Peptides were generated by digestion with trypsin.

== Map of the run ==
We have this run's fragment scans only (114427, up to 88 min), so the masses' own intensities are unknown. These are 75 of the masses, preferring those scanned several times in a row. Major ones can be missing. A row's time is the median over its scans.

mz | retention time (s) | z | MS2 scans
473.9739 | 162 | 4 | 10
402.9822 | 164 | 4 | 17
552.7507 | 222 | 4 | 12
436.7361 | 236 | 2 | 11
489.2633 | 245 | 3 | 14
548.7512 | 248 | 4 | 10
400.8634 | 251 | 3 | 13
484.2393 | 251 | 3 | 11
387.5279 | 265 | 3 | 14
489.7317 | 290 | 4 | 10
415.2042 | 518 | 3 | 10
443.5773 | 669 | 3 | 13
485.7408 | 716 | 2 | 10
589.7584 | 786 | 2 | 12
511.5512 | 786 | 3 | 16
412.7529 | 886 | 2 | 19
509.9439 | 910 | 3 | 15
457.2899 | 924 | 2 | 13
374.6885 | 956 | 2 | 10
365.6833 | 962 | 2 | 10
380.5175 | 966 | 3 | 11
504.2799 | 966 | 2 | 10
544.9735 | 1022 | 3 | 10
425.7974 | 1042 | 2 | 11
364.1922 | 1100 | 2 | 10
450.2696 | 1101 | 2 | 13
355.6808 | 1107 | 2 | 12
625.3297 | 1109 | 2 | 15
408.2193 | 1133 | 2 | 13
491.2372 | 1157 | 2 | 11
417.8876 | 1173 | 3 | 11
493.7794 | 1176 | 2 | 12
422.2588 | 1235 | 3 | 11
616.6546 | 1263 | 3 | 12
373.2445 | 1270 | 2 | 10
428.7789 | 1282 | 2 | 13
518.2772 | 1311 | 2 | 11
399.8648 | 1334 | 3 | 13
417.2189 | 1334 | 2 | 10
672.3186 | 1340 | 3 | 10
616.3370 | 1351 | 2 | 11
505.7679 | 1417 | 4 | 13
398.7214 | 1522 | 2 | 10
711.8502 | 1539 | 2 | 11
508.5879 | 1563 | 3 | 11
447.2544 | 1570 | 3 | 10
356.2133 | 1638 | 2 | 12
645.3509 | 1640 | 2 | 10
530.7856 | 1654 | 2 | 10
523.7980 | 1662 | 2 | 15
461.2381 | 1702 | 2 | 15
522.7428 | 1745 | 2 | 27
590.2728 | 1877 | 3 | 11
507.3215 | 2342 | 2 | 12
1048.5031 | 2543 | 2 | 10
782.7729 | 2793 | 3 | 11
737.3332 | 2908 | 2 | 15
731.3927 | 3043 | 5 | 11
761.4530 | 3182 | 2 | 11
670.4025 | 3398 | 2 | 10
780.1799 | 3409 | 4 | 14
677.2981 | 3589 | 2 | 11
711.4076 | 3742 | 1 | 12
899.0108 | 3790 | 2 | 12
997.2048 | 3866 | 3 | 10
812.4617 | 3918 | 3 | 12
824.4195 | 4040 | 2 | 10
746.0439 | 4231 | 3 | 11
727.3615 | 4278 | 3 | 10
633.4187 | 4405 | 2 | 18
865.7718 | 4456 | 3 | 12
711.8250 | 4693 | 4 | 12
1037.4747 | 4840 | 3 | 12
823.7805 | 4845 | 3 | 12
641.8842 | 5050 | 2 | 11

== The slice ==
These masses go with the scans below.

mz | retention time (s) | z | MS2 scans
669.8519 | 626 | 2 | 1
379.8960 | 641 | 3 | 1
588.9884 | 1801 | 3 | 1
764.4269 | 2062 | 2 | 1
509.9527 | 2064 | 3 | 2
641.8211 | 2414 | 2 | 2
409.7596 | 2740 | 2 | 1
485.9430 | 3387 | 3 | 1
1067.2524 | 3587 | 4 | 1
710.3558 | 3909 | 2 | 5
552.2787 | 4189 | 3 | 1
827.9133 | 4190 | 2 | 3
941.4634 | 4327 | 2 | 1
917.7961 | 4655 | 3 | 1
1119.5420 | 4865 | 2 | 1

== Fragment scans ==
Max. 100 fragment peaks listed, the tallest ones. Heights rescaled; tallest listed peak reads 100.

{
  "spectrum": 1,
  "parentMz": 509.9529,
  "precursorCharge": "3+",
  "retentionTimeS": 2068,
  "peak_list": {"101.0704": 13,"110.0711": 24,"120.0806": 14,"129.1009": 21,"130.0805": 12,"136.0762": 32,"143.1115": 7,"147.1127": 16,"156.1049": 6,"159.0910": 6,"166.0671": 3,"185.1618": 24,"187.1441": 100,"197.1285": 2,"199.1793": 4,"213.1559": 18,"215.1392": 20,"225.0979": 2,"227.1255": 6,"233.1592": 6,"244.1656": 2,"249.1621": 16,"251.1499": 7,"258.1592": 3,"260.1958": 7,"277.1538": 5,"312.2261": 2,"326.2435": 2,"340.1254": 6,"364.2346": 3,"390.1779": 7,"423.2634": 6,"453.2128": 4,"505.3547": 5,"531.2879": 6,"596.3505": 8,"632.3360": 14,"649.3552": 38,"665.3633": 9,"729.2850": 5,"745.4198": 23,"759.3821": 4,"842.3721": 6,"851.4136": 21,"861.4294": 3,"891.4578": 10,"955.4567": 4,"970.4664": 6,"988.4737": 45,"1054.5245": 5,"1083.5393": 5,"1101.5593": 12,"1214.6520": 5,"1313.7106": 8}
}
Proposed peptide: TLVILHSDPEYLK, 99%
Peak labels: {"110.07": "immonium H", "129.10": "y1-H2O", "136.08": "immonium Y", "147.11": "y1", "187.14": "a2", "197.13": "b2-H2O", "215.14": "b2", "225.10": "internal HS", "249.16": "internal YL-CO", "251.15": "internal LH", "260.20": "y2", "277.15": "internal YL", "326.24": "internal LVI", "340.13": "internal HSD", "364.23": "internal ILH", "423.26": "y3", "453.21": "internal LHSD", "649.36": "y5", "851.41": "y7", "970.47": "y8-H2O", "988.47": "y8", "1083.54": "y9-H2O", "1101.56": "y9", "1214.65": "y10", "1313.71": "y11"}

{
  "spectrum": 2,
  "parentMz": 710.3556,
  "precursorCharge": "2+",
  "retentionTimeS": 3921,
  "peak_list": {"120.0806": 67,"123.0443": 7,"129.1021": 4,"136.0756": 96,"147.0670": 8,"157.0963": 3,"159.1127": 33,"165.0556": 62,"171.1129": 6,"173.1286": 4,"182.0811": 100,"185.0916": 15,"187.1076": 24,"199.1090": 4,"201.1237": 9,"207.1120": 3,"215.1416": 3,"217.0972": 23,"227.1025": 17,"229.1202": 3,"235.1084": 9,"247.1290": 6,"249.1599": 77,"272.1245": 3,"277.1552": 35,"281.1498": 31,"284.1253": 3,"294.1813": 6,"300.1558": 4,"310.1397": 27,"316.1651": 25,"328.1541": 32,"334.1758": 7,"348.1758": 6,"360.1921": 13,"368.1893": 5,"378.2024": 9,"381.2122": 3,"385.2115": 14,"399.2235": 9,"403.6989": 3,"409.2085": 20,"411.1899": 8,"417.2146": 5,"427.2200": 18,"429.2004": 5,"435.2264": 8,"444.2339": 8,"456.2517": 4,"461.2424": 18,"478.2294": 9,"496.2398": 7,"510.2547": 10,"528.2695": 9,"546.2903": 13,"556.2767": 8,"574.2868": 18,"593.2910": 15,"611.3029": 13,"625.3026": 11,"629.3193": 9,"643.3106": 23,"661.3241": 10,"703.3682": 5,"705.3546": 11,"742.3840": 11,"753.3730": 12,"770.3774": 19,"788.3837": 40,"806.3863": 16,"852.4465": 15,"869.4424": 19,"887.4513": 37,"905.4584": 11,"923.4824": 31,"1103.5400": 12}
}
Proposed peptide: LYTTPETVFSVY, 99%
Peak labels: {"120.08": "immonium F", "136.08": "immonium Y", "159.11": "internal SV-CO", "171.11": "internal TP-CO", "173.13": "internal TV-CO", "182.08": "y1", "187.11": "internal SV", "199.11": "internal TP", "201.12": "internal TV", "207.11": "internal FS-CO", "217.10": "internal FS-H2O", "227.10": "internal PE", "235.11": "internal FS", "249.16": "a2", "277.16": "b2", "281.15": "y2", "300.16": "internal TTP", "316.17": "internal VFS-H2O", "334.18": "internal VFS", "360.19": "b3-H2O", "378.20": "b3", "427.22": "internal PETV", "429.20": "internal TTPE", "435.23": "internal TVFS", "461.24": "b4-H2O", "574.29": "internal PETVF", "661.32": "internal PETVFS", "705.35": "b6", "788.38": "b7-H2O", "806.39": "b7", "887.45": "b8-H2O", "905.46": "b8"}

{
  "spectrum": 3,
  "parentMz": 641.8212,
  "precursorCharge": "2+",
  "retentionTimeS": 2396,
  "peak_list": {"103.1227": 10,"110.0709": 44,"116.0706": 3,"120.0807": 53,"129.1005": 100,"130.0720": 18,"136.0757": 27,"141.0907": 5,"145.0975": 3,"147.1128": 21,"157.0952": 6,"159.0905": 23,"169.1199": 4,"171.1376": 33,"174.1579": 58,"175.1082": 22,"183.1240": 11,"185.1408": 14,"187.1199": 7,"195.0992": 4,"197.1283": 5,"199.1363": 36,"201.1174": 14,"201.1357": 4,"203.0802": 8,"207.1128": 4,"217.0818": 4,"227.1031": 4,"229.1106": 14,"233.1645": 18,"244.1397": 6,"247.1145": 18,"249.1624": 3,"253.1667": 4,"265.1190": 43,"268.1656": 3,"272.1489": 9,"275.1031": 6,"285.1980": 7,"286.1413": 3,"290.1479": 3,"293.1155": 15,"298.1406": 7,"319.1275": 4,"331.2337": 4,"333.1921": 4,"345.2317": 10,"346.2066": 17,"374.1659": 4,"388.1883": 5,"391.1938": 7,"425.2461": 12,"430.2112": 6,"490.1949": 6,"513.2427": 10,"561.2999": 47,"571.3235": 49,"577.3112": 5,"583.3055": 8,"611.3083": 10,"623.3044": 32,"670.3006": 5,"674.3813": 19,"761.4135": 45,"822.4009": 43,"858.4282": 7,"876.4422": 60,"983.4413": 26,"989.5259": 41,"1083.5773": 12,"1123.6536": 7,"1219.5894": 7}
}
Proposed peptide: EYLDSLGLTDR as its M+1 isotope, 99%
Peak labels: {"136.08": "immonium Y", "265.12": "a2", "272.15": "y5-H2O 2+", "275.10": "b2-H2O", "290.15": "y2", "293.12": "b2", "374.17": "y3-NH3", "388.19": "b3-H2O", "391.19": "y3", "430.21": "y8-NH3 2+", "561.30": "y5", "674.38": "y6", "761.41": "y7", "858.43": "y8-H2O", "876.44": "y8", "989.53": "y9"}

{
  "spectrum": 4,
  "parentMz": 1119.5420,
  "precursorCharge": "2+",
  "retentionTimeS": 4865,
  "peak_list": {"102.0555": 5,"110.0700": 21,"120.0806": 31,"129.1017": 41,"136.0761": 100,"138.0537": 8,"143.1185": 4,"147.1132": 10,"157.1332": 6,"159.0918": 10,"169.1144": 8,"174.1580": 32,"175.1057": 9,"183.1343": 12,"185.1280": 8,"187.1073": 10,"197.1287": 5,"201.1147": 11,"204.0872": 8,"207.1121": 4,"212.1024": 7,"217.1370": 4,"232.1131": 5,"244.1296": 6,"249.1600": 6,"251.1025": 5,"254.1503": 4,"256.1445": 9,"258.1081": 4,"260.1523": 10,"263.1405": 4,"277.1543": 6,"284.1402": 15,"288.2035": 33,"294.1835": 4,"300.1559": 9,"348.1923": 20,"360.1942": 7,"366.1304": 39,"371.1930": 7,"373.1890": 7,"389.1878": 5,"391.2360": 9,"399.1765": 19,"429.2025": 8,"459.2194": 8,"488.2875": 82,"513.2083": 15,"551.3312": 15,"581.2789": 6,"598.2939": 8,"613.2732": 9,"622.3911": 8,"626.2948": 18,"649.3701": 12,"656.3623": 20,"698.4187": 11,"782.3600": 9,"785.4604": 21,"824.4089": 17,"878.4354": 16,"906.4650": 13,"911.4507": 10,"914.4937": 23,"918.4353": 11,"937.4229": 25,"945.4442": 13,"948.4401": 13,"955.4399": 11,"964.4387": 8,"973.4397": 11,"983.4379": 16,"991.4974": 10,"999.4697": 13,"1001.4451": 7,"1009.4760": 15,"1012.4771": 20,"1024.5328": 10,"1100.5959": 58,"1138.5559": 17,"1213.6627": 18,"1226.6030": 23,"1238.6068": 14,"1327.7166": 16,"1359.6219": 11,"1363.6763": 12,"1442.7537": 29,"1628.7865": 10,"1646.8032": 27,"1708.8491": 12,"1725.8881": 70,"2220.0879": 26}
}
Proposed peptide: SDYFPWDNLSVESPLPPFK, 99%
Peak labels: {"102.06": "immonium E", "120.08": "immonium F", "129.10": "y1-H2O", "136.08": "immonium Y", "147.11": "y1", "159.09": "immonium W", "277.15": "y2-NH3", "294.18": "y2", "366.13": "b3", "391.24": "y3", "488.29": "y4", "513.21": "b4", "626.29": "internal PWDNL", "698.42": "y6", "785.46": "y7", "914.49": "y8", "1100.60": "y10", "1213.66": "y11", "1327.72": "y12", "1442.75": "y13", "1708.85": "y15-NH3", "1725.89": "y15"}

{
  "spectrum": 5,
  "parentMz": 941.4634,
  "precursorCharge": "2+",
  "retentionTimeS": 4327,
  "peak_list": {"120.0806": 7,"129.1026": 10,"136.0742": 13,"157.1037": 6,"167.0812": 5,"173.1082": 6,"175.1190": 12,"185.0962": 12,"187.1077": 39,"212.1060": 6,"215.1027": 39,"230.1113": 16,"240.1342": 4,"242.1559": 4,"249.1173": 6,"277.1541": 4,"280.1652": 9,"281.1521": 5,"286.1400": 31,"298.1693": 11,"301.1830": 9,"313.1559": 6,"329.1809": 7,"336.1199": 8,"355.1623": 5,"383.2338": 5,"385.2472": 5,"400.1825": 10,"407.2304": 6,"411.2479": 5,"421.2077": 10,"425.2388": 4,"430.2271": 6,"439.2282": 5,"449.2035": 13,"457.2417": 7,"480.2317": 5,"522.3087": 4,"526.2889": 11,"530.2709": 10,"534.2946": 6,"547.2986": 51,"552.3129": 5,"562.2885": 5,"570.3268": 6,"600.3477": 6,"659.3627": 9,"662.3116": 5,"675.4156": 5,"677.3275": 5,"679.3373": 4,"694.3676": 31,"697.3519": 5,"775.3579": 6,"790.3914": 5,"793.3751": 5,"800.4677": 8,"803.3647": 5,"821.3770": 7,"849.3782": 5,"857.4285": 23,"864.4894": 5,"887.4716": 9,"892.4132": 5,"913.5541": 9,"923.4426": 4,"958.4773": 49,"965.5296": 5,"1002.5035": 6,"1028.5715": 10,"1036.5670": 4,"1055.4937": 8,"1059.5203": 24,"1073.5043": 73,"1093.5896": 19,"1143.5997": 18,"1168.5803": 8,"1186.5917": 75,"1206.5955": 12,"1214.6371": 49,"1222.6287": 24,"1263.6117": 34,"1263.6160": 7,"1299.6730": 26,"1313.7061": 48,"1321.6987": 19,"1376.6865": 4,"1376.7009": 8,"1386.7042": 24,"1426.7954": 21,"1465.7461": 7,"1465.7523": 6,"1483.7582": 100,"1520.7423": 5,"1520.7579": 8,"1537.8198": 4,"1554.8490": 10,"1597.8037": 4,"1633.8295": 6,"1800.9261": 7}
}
Proposed peptide: unassigned

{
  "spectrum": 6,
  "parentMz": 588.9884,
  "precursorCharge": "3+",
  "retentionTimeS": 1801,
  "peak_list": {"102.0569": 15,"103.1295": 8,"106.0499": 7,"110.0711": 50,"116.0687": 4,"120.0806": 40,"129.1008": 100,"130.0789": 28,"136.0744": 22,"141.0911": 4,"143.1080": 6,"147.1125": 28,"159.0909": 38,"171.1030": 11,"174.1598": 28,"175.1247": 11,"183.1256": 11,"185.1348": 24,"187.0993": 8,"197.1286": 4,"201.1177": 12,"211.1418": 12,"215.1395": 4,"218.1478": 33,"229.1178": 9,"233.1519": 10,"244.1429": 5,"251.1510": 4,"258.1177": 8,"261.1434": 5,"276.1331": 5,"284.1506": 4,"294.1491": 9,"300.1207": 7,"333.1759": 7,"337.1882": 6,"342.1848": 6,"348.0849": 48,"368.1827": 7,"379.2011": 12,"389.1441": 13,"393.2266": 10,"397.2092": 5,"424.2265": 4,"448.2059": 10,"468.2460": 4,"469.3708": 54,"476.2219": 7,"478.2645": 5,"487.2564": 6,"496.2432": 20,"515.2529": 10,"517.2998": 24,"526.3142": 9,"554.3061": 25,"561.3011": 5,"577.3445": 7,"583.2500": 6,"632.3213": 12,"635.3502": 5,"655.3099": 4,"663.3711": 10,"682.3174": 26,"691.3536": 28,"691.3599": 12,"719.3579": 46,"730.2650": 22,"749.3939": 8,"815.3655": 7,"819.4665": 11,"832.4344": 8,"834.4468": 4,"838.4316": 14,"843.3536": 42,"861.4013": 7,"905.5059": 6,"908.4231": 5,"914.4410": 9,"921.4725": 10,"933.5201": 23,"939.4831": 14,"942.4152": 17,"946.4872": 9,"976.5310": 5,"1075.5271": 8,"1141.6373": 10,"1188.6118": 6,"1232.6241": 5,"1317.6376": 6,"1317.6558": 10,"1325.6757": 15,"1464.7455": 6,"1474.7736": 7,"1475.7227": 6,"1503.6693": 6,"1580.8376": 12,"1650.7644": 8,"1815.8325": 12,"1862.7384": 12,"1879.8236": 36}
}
Proposed peptide: ALVK[Formyl]HLENISDADIAK, 90%
Peak labels: {"110.07": "immonium H", "129.10": "y1-H2O", "147.11": "y1", "218.15": "y2", "393.23": "internal VK[Formyl]H", "517.30": "y5", "577.34": "b5", "632.32": "y6", "719.36": "y7", "819.47": "b7", "832.43": "y8", "933.52": "b8", "946.49": "y9", "1075.53": "y10", "1188.61": "y11", "1325.68": "y12", "1464.75": "y13-NH3", "1580.84": "y14"}

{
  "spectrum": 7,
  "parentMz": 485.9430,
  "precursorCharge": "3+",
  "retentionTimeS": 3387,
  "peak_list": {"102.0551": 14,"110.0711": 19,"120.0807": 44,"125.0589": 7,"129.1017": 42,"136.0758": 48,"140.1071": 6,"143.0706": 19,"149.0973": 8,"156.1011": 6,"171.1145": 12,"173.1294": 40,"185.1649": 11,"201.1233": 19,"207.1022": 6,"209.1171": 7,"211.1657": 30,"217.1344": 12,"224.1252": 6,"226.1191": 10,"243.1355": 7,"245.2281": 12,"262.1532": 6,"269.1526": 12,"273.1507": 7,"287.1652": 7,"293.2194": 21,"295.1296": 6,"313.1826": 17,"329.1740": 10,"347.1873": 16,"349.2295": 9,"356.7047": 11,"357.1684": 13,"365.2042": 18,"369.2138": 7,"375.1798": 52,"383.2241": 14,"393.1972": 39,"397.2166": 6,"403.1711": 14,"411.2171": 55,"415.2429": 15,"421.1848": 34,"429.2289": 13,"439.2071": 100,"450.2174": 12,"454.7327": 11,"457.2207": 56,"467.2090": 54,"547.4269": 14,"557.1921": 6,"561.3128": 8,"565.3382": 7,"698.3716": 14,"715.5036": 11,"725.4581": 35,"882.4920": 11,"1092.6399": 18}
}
Proposed peptide: SLYPLALHWLSR, 98%
Peak labels: {"110.07": "immonium H", "136.08": "immonium Y", "173.13": "a2", "201.12": "b2", "262.15": "y2", "561.31": "y4", "698.37": "y5", "882.49": "y7", "1092.64": "y9"}

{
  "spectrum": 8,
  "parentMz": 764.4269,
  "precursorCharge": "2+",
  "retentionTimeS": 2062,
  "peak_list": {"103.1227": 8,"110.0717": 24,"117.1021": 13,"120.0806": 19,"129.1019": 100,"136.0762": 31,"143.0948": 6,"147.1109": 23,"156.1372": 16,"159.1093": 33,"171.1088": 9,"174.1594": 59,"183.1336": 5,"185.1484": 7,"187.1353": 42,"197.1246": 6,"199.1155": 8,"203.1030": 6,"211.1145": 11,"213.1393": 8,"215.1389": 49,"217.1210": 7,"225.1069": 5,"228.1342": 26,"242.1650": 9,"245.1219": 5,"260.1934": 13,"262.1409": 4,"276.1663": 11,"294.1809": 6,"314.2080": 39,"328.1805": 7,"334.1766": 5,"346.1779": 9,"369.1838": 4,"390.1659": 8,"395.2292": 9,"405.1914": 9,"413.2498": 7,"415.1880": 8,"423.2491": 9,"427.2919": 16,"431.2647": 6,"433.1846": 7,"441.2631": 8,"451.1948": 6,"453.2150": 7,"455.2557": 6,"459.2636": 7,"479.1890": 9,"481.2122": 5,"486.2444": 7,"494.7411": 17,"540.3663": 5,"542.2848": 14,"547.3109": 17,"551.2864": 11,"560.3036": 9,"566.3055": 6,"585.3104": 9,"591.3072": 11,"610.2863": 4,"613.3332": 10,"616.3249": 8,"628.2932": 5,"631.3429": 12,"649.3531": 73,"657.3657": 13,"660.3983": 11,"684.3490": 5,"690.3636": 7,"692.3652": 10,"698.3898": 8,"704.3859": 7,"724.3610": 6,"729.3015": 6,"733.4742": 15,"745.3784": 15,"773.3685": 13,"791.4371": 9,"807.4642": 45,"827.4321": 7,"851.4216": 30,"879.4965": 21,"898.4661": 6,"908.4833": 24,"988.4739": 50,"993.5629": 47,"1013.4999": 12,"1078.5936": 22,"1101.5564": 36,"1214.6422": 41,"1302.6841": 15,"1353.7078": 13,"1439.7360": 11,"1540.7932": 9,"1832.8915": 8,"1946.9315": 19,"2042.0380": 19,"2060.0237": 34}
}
The same neutral mass as scan 1, at another charge and at about the same time. Shared peaks include scan 1's b2, y1, y2, y5, y7, y8, y9 and y10.
Proposed peptide: TLVILHSDPEYLK, 99%
Peak labels: {"110.07": "immonium H", "129.10": "y1-H2O", "136.08": "immonium Y", "147.11": "y1", "197.12": "b2-H2O", "215.14": "b2", "260.19": "y2", "314.21": "b3", "390.17": "internal PEY", "427.29": "b4", "494.74": "y8 2+", "540.37": "b5", "542.28": "y9-H2O 2+", "551.29": "y9 2+", "631.34": "y5-H2O", "649.35": "y5", "657.37": "y11 2+", "851.42": "y7", "879.50": "b8", "988.47": "y8", "1101.56": "y9", "1214.64": "y10"}

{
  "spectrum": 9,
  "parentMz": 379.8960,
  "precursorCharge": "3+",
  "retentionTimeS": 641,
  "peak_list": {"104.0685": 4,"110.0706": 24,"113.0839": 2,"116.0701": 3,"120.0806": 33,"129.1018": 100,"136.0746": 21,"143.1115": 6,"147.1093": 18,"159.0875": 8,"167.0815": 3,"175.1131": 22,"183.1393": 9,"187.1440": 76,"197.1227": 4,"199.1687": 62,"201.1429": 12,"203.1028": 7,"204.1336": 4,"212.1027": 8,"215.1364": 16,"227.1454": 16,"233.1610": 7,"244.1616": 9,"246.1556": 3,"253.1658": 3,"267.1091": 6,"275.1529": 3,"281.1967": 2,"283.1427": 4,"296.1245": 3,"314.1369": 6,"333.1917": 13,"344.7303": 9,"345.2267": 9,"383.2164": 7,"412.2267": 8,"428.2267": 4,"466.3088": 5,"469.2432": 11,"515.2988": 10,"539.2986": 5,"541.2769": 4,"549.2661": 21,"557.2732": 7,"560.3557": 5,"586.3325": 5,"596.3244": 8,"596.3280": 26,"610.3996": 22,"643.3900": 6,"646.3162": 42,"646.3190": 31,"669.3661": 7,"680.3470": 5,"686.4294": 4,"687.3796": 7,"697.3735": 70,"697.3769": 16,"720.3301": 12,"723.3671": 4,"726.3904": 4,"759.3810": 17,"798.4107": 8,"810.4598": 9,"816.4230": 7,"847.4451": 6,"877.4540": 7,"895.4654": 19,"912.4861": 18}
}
Proposed peptide: TIIITGGVHAR, 99%
Peak labels: {"110.07": "immonium H", "187.14": "a2", "215.14": "b2", "246.16": "y2", "383.22": "y3", "539.30": "y5", "596.33": "y6", "680.35": "y7-NH3", "697.37": "y7", "810.46": "y8"}

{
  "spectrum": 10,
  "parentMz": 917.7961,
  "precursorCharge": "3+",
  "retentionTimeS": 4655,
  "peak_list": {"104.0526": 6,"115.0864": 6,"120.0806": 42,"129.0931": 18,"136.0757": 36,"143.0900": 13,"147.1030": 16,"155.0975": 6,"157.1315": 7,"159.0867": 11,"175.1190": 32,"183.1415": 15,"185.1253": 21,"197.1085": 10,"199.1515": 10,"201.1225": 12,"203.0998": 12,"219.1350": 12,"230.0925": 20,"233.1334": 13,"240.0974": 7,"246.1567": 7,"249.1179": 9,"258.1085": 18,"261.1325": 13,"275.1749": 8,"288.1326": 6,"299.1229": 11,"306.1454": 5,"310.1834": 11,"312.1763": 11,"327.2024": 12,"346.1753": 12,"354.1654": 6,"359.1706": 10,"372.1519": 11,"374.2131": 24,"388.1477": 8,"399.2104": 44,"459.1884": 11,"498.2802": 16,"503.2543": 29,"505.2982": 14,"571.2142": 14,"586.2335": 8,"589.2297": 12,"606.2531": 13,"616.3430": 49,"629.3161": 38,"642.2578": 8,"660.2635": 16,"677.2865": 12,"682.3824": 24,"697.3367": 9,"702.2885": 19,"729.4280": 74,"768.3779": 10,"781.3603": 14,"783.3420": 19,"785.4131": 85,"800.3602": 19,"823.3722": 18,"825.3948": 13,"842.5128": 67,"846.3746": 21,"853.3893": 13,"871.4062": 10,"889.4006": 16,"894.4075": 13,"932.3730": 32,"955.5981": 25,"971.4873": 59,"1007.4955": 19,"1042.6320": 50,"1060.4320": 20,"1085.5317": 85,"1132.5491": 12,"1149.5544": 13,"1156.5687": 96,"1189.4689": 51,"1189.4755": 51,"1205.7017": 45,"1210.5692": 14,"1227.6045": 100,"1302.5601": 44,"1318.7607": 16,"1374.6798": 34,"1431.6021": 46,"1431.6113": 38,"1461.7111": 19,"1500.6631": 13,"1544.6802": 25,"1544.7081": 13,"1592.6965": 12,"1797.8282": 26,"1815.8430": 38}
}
Proposed peptide: HFSSDQTEQELELYSLLIIEQAR as its M+2 isotope, 99%
Peak labels: {"120.08": "immonium F", "136.08": "immonium Y", "175.12": "y1", "246.16": "y2", "374.21": "y3", "503.25": "y4", "586.23": "b10-H2O 2+", "616.34": "y5", "702.29": "b6", "729.43": "y6", "842.51": "y7", "932.37": "b8", "955.60": "y8", "1042.63": "y9", "1060.43": "b9", "1189.48": "b10", "1205.70": "y10", "1302.56": "b11", "1318.76": "y11", "1431.60": "b12", "1544.68": "b13"}

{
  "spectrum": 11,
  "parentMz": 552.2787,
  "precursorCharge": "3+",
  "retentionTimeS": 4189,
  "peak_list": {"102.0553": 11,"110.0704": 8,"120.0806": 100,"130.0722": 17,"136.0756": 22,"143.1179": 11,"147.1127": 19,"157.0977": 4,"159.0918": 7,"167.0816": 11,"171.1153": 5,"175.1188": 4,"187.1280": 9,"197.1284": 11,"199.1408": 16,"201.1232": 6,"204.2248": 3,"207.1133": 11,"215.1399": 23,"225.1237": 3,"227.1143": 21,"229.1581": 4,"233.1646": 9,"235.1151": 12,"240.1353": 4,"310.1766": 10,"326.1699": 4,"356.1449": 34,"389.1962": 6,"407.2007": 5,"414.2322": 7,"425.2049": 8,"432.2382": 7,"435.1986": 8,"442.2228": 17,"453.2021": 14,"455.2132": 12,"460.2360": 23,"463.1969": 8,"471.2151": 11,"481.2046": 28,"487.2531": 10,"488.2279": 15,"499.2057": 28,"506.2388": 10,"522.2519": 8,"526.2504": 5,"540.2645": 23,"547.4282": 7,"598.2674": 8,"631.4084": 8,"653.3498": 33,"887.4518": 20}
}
Proposed peptide: ELPEEVASFLETYK, 90%
Peak labels: {"102.06": "a1", "120.08": "immonium F", "136.08": "immonium Y", "147.11": "y1", "215.14": "a2", "225.12": "b2-H2O", "310.18": "y2", "356.14": "internal PEE", "455.21": "internal PEEV", "522.25": "y4-H2O", "526.25": "internal PEEVA", "540.26": "y4", "598.27": "b5", "653.35": "y5", "887.45": "y7"}

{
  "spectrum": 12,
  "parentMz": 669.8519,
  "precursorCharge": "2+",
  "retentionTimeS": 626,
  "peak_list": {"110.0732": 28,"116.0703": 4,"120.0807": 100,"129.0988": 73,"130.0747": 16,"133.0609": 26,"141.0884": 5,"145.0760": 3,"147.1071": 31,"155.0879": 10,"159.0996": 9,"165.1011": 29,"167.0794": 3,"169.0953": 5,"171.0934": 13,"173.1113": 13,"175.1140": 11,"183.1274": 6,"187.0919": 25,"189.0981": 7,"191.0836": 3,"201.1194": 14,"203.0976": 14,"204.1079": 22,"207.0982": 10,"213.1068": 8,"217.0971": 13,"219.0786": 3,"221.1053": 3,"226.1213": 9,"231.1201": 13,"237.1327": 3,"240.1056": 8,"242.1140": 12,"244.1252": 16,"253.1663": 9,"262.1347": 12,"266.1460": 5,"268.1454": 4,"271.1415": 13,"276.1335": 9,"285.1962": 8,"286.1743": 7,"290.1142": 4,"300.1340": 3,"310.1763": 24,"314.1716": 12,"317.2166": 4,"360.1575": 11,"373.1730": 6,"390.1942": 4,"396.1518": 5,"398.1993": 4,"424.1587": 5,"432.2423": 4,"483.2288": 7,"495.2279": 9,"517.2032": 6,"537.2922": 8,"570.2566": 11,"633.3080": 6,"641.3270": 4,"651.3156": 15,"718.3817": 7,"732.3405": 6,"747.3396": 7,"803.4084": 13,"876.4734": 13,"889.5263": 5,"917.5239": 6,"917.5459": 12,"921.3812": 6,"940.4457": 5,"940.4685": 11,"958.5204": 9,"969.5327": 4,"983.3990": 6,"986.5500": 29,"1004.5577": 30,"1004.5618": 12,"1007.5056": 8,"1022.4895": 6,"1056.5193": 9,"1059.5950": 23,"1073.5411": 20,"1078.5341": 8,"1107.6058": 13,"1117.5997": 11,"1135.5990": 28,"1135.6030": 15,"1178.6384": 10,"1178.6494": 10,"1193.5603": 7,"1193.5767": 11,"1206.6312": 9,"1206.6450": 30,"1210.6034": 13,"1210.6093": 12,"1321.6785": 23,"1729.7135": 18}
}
Proposed peptide: KHDRPGLLSMAN, 99%
Peak labels: {"110.07": "immonium H", "133.06": "y1", "537.29": "b4", "917.52": "b8", "958.52": "y9", "986.55": "b9-H2O", "1004.56": "b9", "1056.52": "y10-NH3", "1073.54": "y10", "1107.61": "a10", "1117.60": "b10-H2O", "1135.60": "b10", "1178.65": "a11", "1193.58": "y11-NH3", "1206.65": "b11", "1210.60": "y11"}

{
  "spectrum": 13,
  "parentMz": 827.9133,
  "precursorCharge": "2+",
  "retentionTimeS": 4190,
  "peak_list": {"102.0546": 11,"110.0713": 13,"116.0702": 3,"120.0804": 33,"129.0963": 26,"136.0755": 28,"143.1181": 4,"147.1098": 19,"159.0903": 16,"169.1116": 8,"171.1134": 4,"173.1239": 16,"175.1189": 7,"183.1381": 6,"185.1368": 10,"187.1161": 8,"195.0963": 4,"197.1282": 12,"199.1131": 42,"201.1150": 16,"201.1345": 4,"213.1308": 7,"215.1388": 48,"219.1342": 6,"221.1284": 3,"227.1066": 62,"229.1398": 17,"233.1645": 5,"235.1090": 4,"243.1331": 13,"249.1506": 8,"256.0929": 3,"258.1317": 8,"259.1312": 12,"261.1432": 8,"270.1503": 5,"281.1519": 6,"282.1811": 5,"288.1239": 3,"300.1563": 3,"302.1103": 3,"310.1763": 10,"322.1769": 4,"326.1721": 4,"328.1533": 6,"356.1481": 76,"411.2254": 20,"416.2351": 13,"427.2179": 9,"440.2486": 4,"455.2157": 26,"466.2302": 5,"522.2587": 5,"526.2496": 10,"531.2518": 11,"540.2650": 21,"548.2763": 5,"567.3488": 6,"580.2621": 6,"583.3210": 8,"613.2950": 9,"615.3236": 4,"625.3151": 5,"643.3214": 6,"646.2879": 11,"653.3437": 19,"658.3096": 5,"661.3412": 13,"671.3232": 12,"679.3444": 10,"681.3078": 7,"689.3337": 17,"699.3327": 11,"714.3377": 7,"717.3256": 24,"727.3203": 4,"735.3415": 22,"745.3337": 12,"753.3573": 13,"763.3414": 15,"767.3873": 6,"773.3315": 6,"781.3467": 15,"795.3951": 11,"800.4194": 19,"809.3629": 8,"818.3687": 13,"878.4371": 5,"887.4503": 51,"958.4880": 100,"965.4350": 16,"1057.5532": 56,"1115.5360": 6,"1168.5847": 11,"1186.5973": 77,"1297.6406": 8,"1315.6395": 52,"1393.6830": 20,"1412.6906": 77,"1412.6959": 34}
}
The same neutral mass as scan 11, in a different charge state and at about the same time. Shared peaks include scan 11's y2, y4, y5 and y7.
Proposed peptide: ELPEEVASFLETYK, 99%
Peak labels: {"102.05": "a1", "120.08": "immonium F", "136.08": "immonium Y", "215.14": "a2", "243.13": "b2", "300.16": "internal EVA", "310.18": "y2", "322.18": "b3-H2O", "411.23": "y3", "455.22": "internal PEEV", "522.26": "y4-H2O", "526.25": "internal PEEVA", "540.27": "y4", "580.26": "b5-H2O", "653.34": "y5", "800.42": "y6", "887.45": "y7", "958.49": "y8", "1057.55": "y9", "1168.58": "y10-H2O", "1186.60": "y10", "1297.64": "y11-H2O", "1315.64": "y11", "1412.70": "y12"}

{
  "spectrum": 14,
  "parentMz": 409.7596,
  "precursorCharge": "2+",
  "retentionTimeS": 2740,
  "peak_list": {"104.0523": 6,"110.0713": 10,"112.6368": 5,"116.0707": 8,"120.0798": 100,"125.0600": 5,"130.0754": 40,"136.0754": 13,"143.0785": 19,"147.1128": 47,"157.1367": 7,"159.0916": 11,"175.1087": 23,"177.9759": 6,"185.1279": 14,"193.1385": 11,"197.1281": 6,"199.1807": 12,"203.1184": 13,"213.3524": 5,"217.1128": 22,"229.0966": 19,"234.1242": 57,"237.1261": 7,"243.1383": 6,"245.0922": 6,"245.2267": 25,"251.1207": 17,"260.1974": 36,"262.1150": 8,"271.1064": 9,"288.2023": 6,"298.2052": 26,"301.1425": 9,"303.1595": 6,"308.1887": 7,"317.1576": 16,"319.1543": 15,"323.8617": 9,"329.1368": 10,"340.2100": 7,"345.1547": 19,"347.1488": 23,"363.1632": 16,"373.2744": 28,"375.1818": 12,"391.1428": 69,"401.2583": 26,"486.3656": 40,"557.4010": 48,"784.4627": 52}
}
Proposed peptide: none found

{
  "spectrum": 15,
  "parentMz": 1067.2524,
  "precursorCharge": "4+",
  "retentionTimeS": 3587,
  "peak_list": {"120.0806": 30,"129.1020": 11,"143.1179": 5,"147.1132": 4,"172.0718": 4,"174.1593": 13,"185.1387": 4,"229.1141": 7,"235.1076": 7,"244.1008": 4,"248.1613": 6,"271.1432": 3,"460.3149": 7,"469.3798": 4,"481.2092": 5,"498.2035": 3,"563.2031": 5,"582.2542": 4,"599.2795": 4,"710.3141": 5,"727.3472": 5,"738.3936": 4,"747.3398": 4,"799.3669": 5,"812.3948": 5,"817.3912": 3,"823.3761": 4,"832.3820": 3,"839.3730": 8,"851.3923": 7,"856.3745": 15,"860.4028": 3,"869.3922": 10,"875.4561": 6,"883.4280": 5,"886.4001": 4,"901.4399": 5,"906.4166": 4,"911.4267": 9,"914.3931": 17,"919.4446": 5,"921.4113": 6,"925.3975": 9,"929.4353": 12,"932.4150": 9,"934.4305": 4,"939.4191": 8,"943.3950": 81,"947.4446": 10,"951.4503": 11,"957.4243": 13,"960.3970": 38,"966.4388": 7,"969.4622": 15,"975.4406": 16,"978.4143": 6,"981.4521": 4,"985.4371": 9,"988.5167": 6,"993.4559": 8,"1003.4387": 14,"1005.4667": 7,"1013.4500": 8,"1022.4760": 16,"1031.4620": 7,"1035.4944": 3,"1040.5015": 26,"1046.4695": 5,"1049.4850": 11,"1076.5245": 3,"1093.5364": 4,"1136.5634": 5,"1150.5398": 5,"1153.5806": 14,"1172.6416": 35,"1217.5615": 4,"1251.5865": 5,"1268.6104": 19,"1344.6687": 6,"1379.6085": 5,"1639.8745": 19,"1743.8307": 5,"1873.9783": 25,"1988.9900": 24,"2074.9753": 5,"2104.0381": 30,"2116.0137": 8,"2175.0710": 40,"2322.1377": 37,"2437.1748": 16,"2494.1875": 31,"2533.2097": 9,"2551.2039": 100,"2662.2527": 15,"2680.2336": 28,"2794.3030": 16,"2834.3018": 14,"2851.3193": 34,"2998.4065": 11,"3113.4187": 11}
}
Proposed peptide: GLGNQEQELALDFGNEGGDFADDYAPVRDPLSHYDVITK, 99%
Peak labels: {"120.08": "immonium F", "129.10": "y1-H2O", "143.12": "a2", "147.11": "y1", "172.07": "internal GN", "235.11": "internal YA", "248.16": "y2", "460.31": "y4", "582.25": "b6-NH3", "599.28": "b6", "710.31": "b7-NH3", "727.35": "b7", "738.39": "y6", "856.37": "b8", "875.46": "y7", "951.45": "b9-H2O", "969.46": "b9", "1022.48": "b10-H2O", "1040.50": "b10", "1136.56": "b11-NH3", "1153.58": "b11", "1172.64": "y10", "1251.59": "b12-NH3", "1268.61": "b12", "1639.87": "y14", "1873.98": "y16", "1988.99": "y17", "2104.04": "y18", "2175.07": "y19", "2322.14": "y20", "2437.17": "y21", "2494.19": "y22", "2533.21": "y23-H2O", "2551.20": "y23", "2662.25": "y24-H2O", "2680.23": "y24", "2794.30": "y25", "2834.30": "y26-NH3", "2851.32": "y26", "2998.41": "y27", "3113.42": "y28"}

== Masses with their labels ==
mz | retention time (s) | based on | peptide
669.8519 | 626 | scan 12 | KHDRPGLLSMAN
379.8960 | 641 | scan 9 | TIIITGGVHAR
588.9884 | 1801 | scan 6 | ALVK[Formyl]HLENISDADIAK
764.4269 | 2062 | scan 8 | TLVILHSDPEYLK
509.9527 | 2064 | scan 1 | TLVILHSDPEYLK
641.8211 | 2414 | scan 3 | EYLDSLGLTDR as its M+1 isotope
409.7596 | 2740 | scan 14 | unlabelled
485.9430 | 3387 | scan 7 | SLYPLALHWLSR
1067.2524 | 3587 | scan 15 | GLGNQEQELALDFGNEGGDFADDYAPVRDPLSHYDVITK
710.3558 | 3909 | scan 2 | LYTTPETVFSVY
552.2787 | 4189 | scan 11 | ELPEEVASFLETYK
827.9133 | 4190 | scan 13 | ELPEEVASFLETYK
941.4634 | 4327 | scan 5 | unlabelled
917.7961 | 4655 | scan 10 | HFSSDQTEQELELYSLLIIEQAR as its M+2 isotope
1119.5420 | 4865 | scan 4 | SDYFPWDNLSVESPLPPFK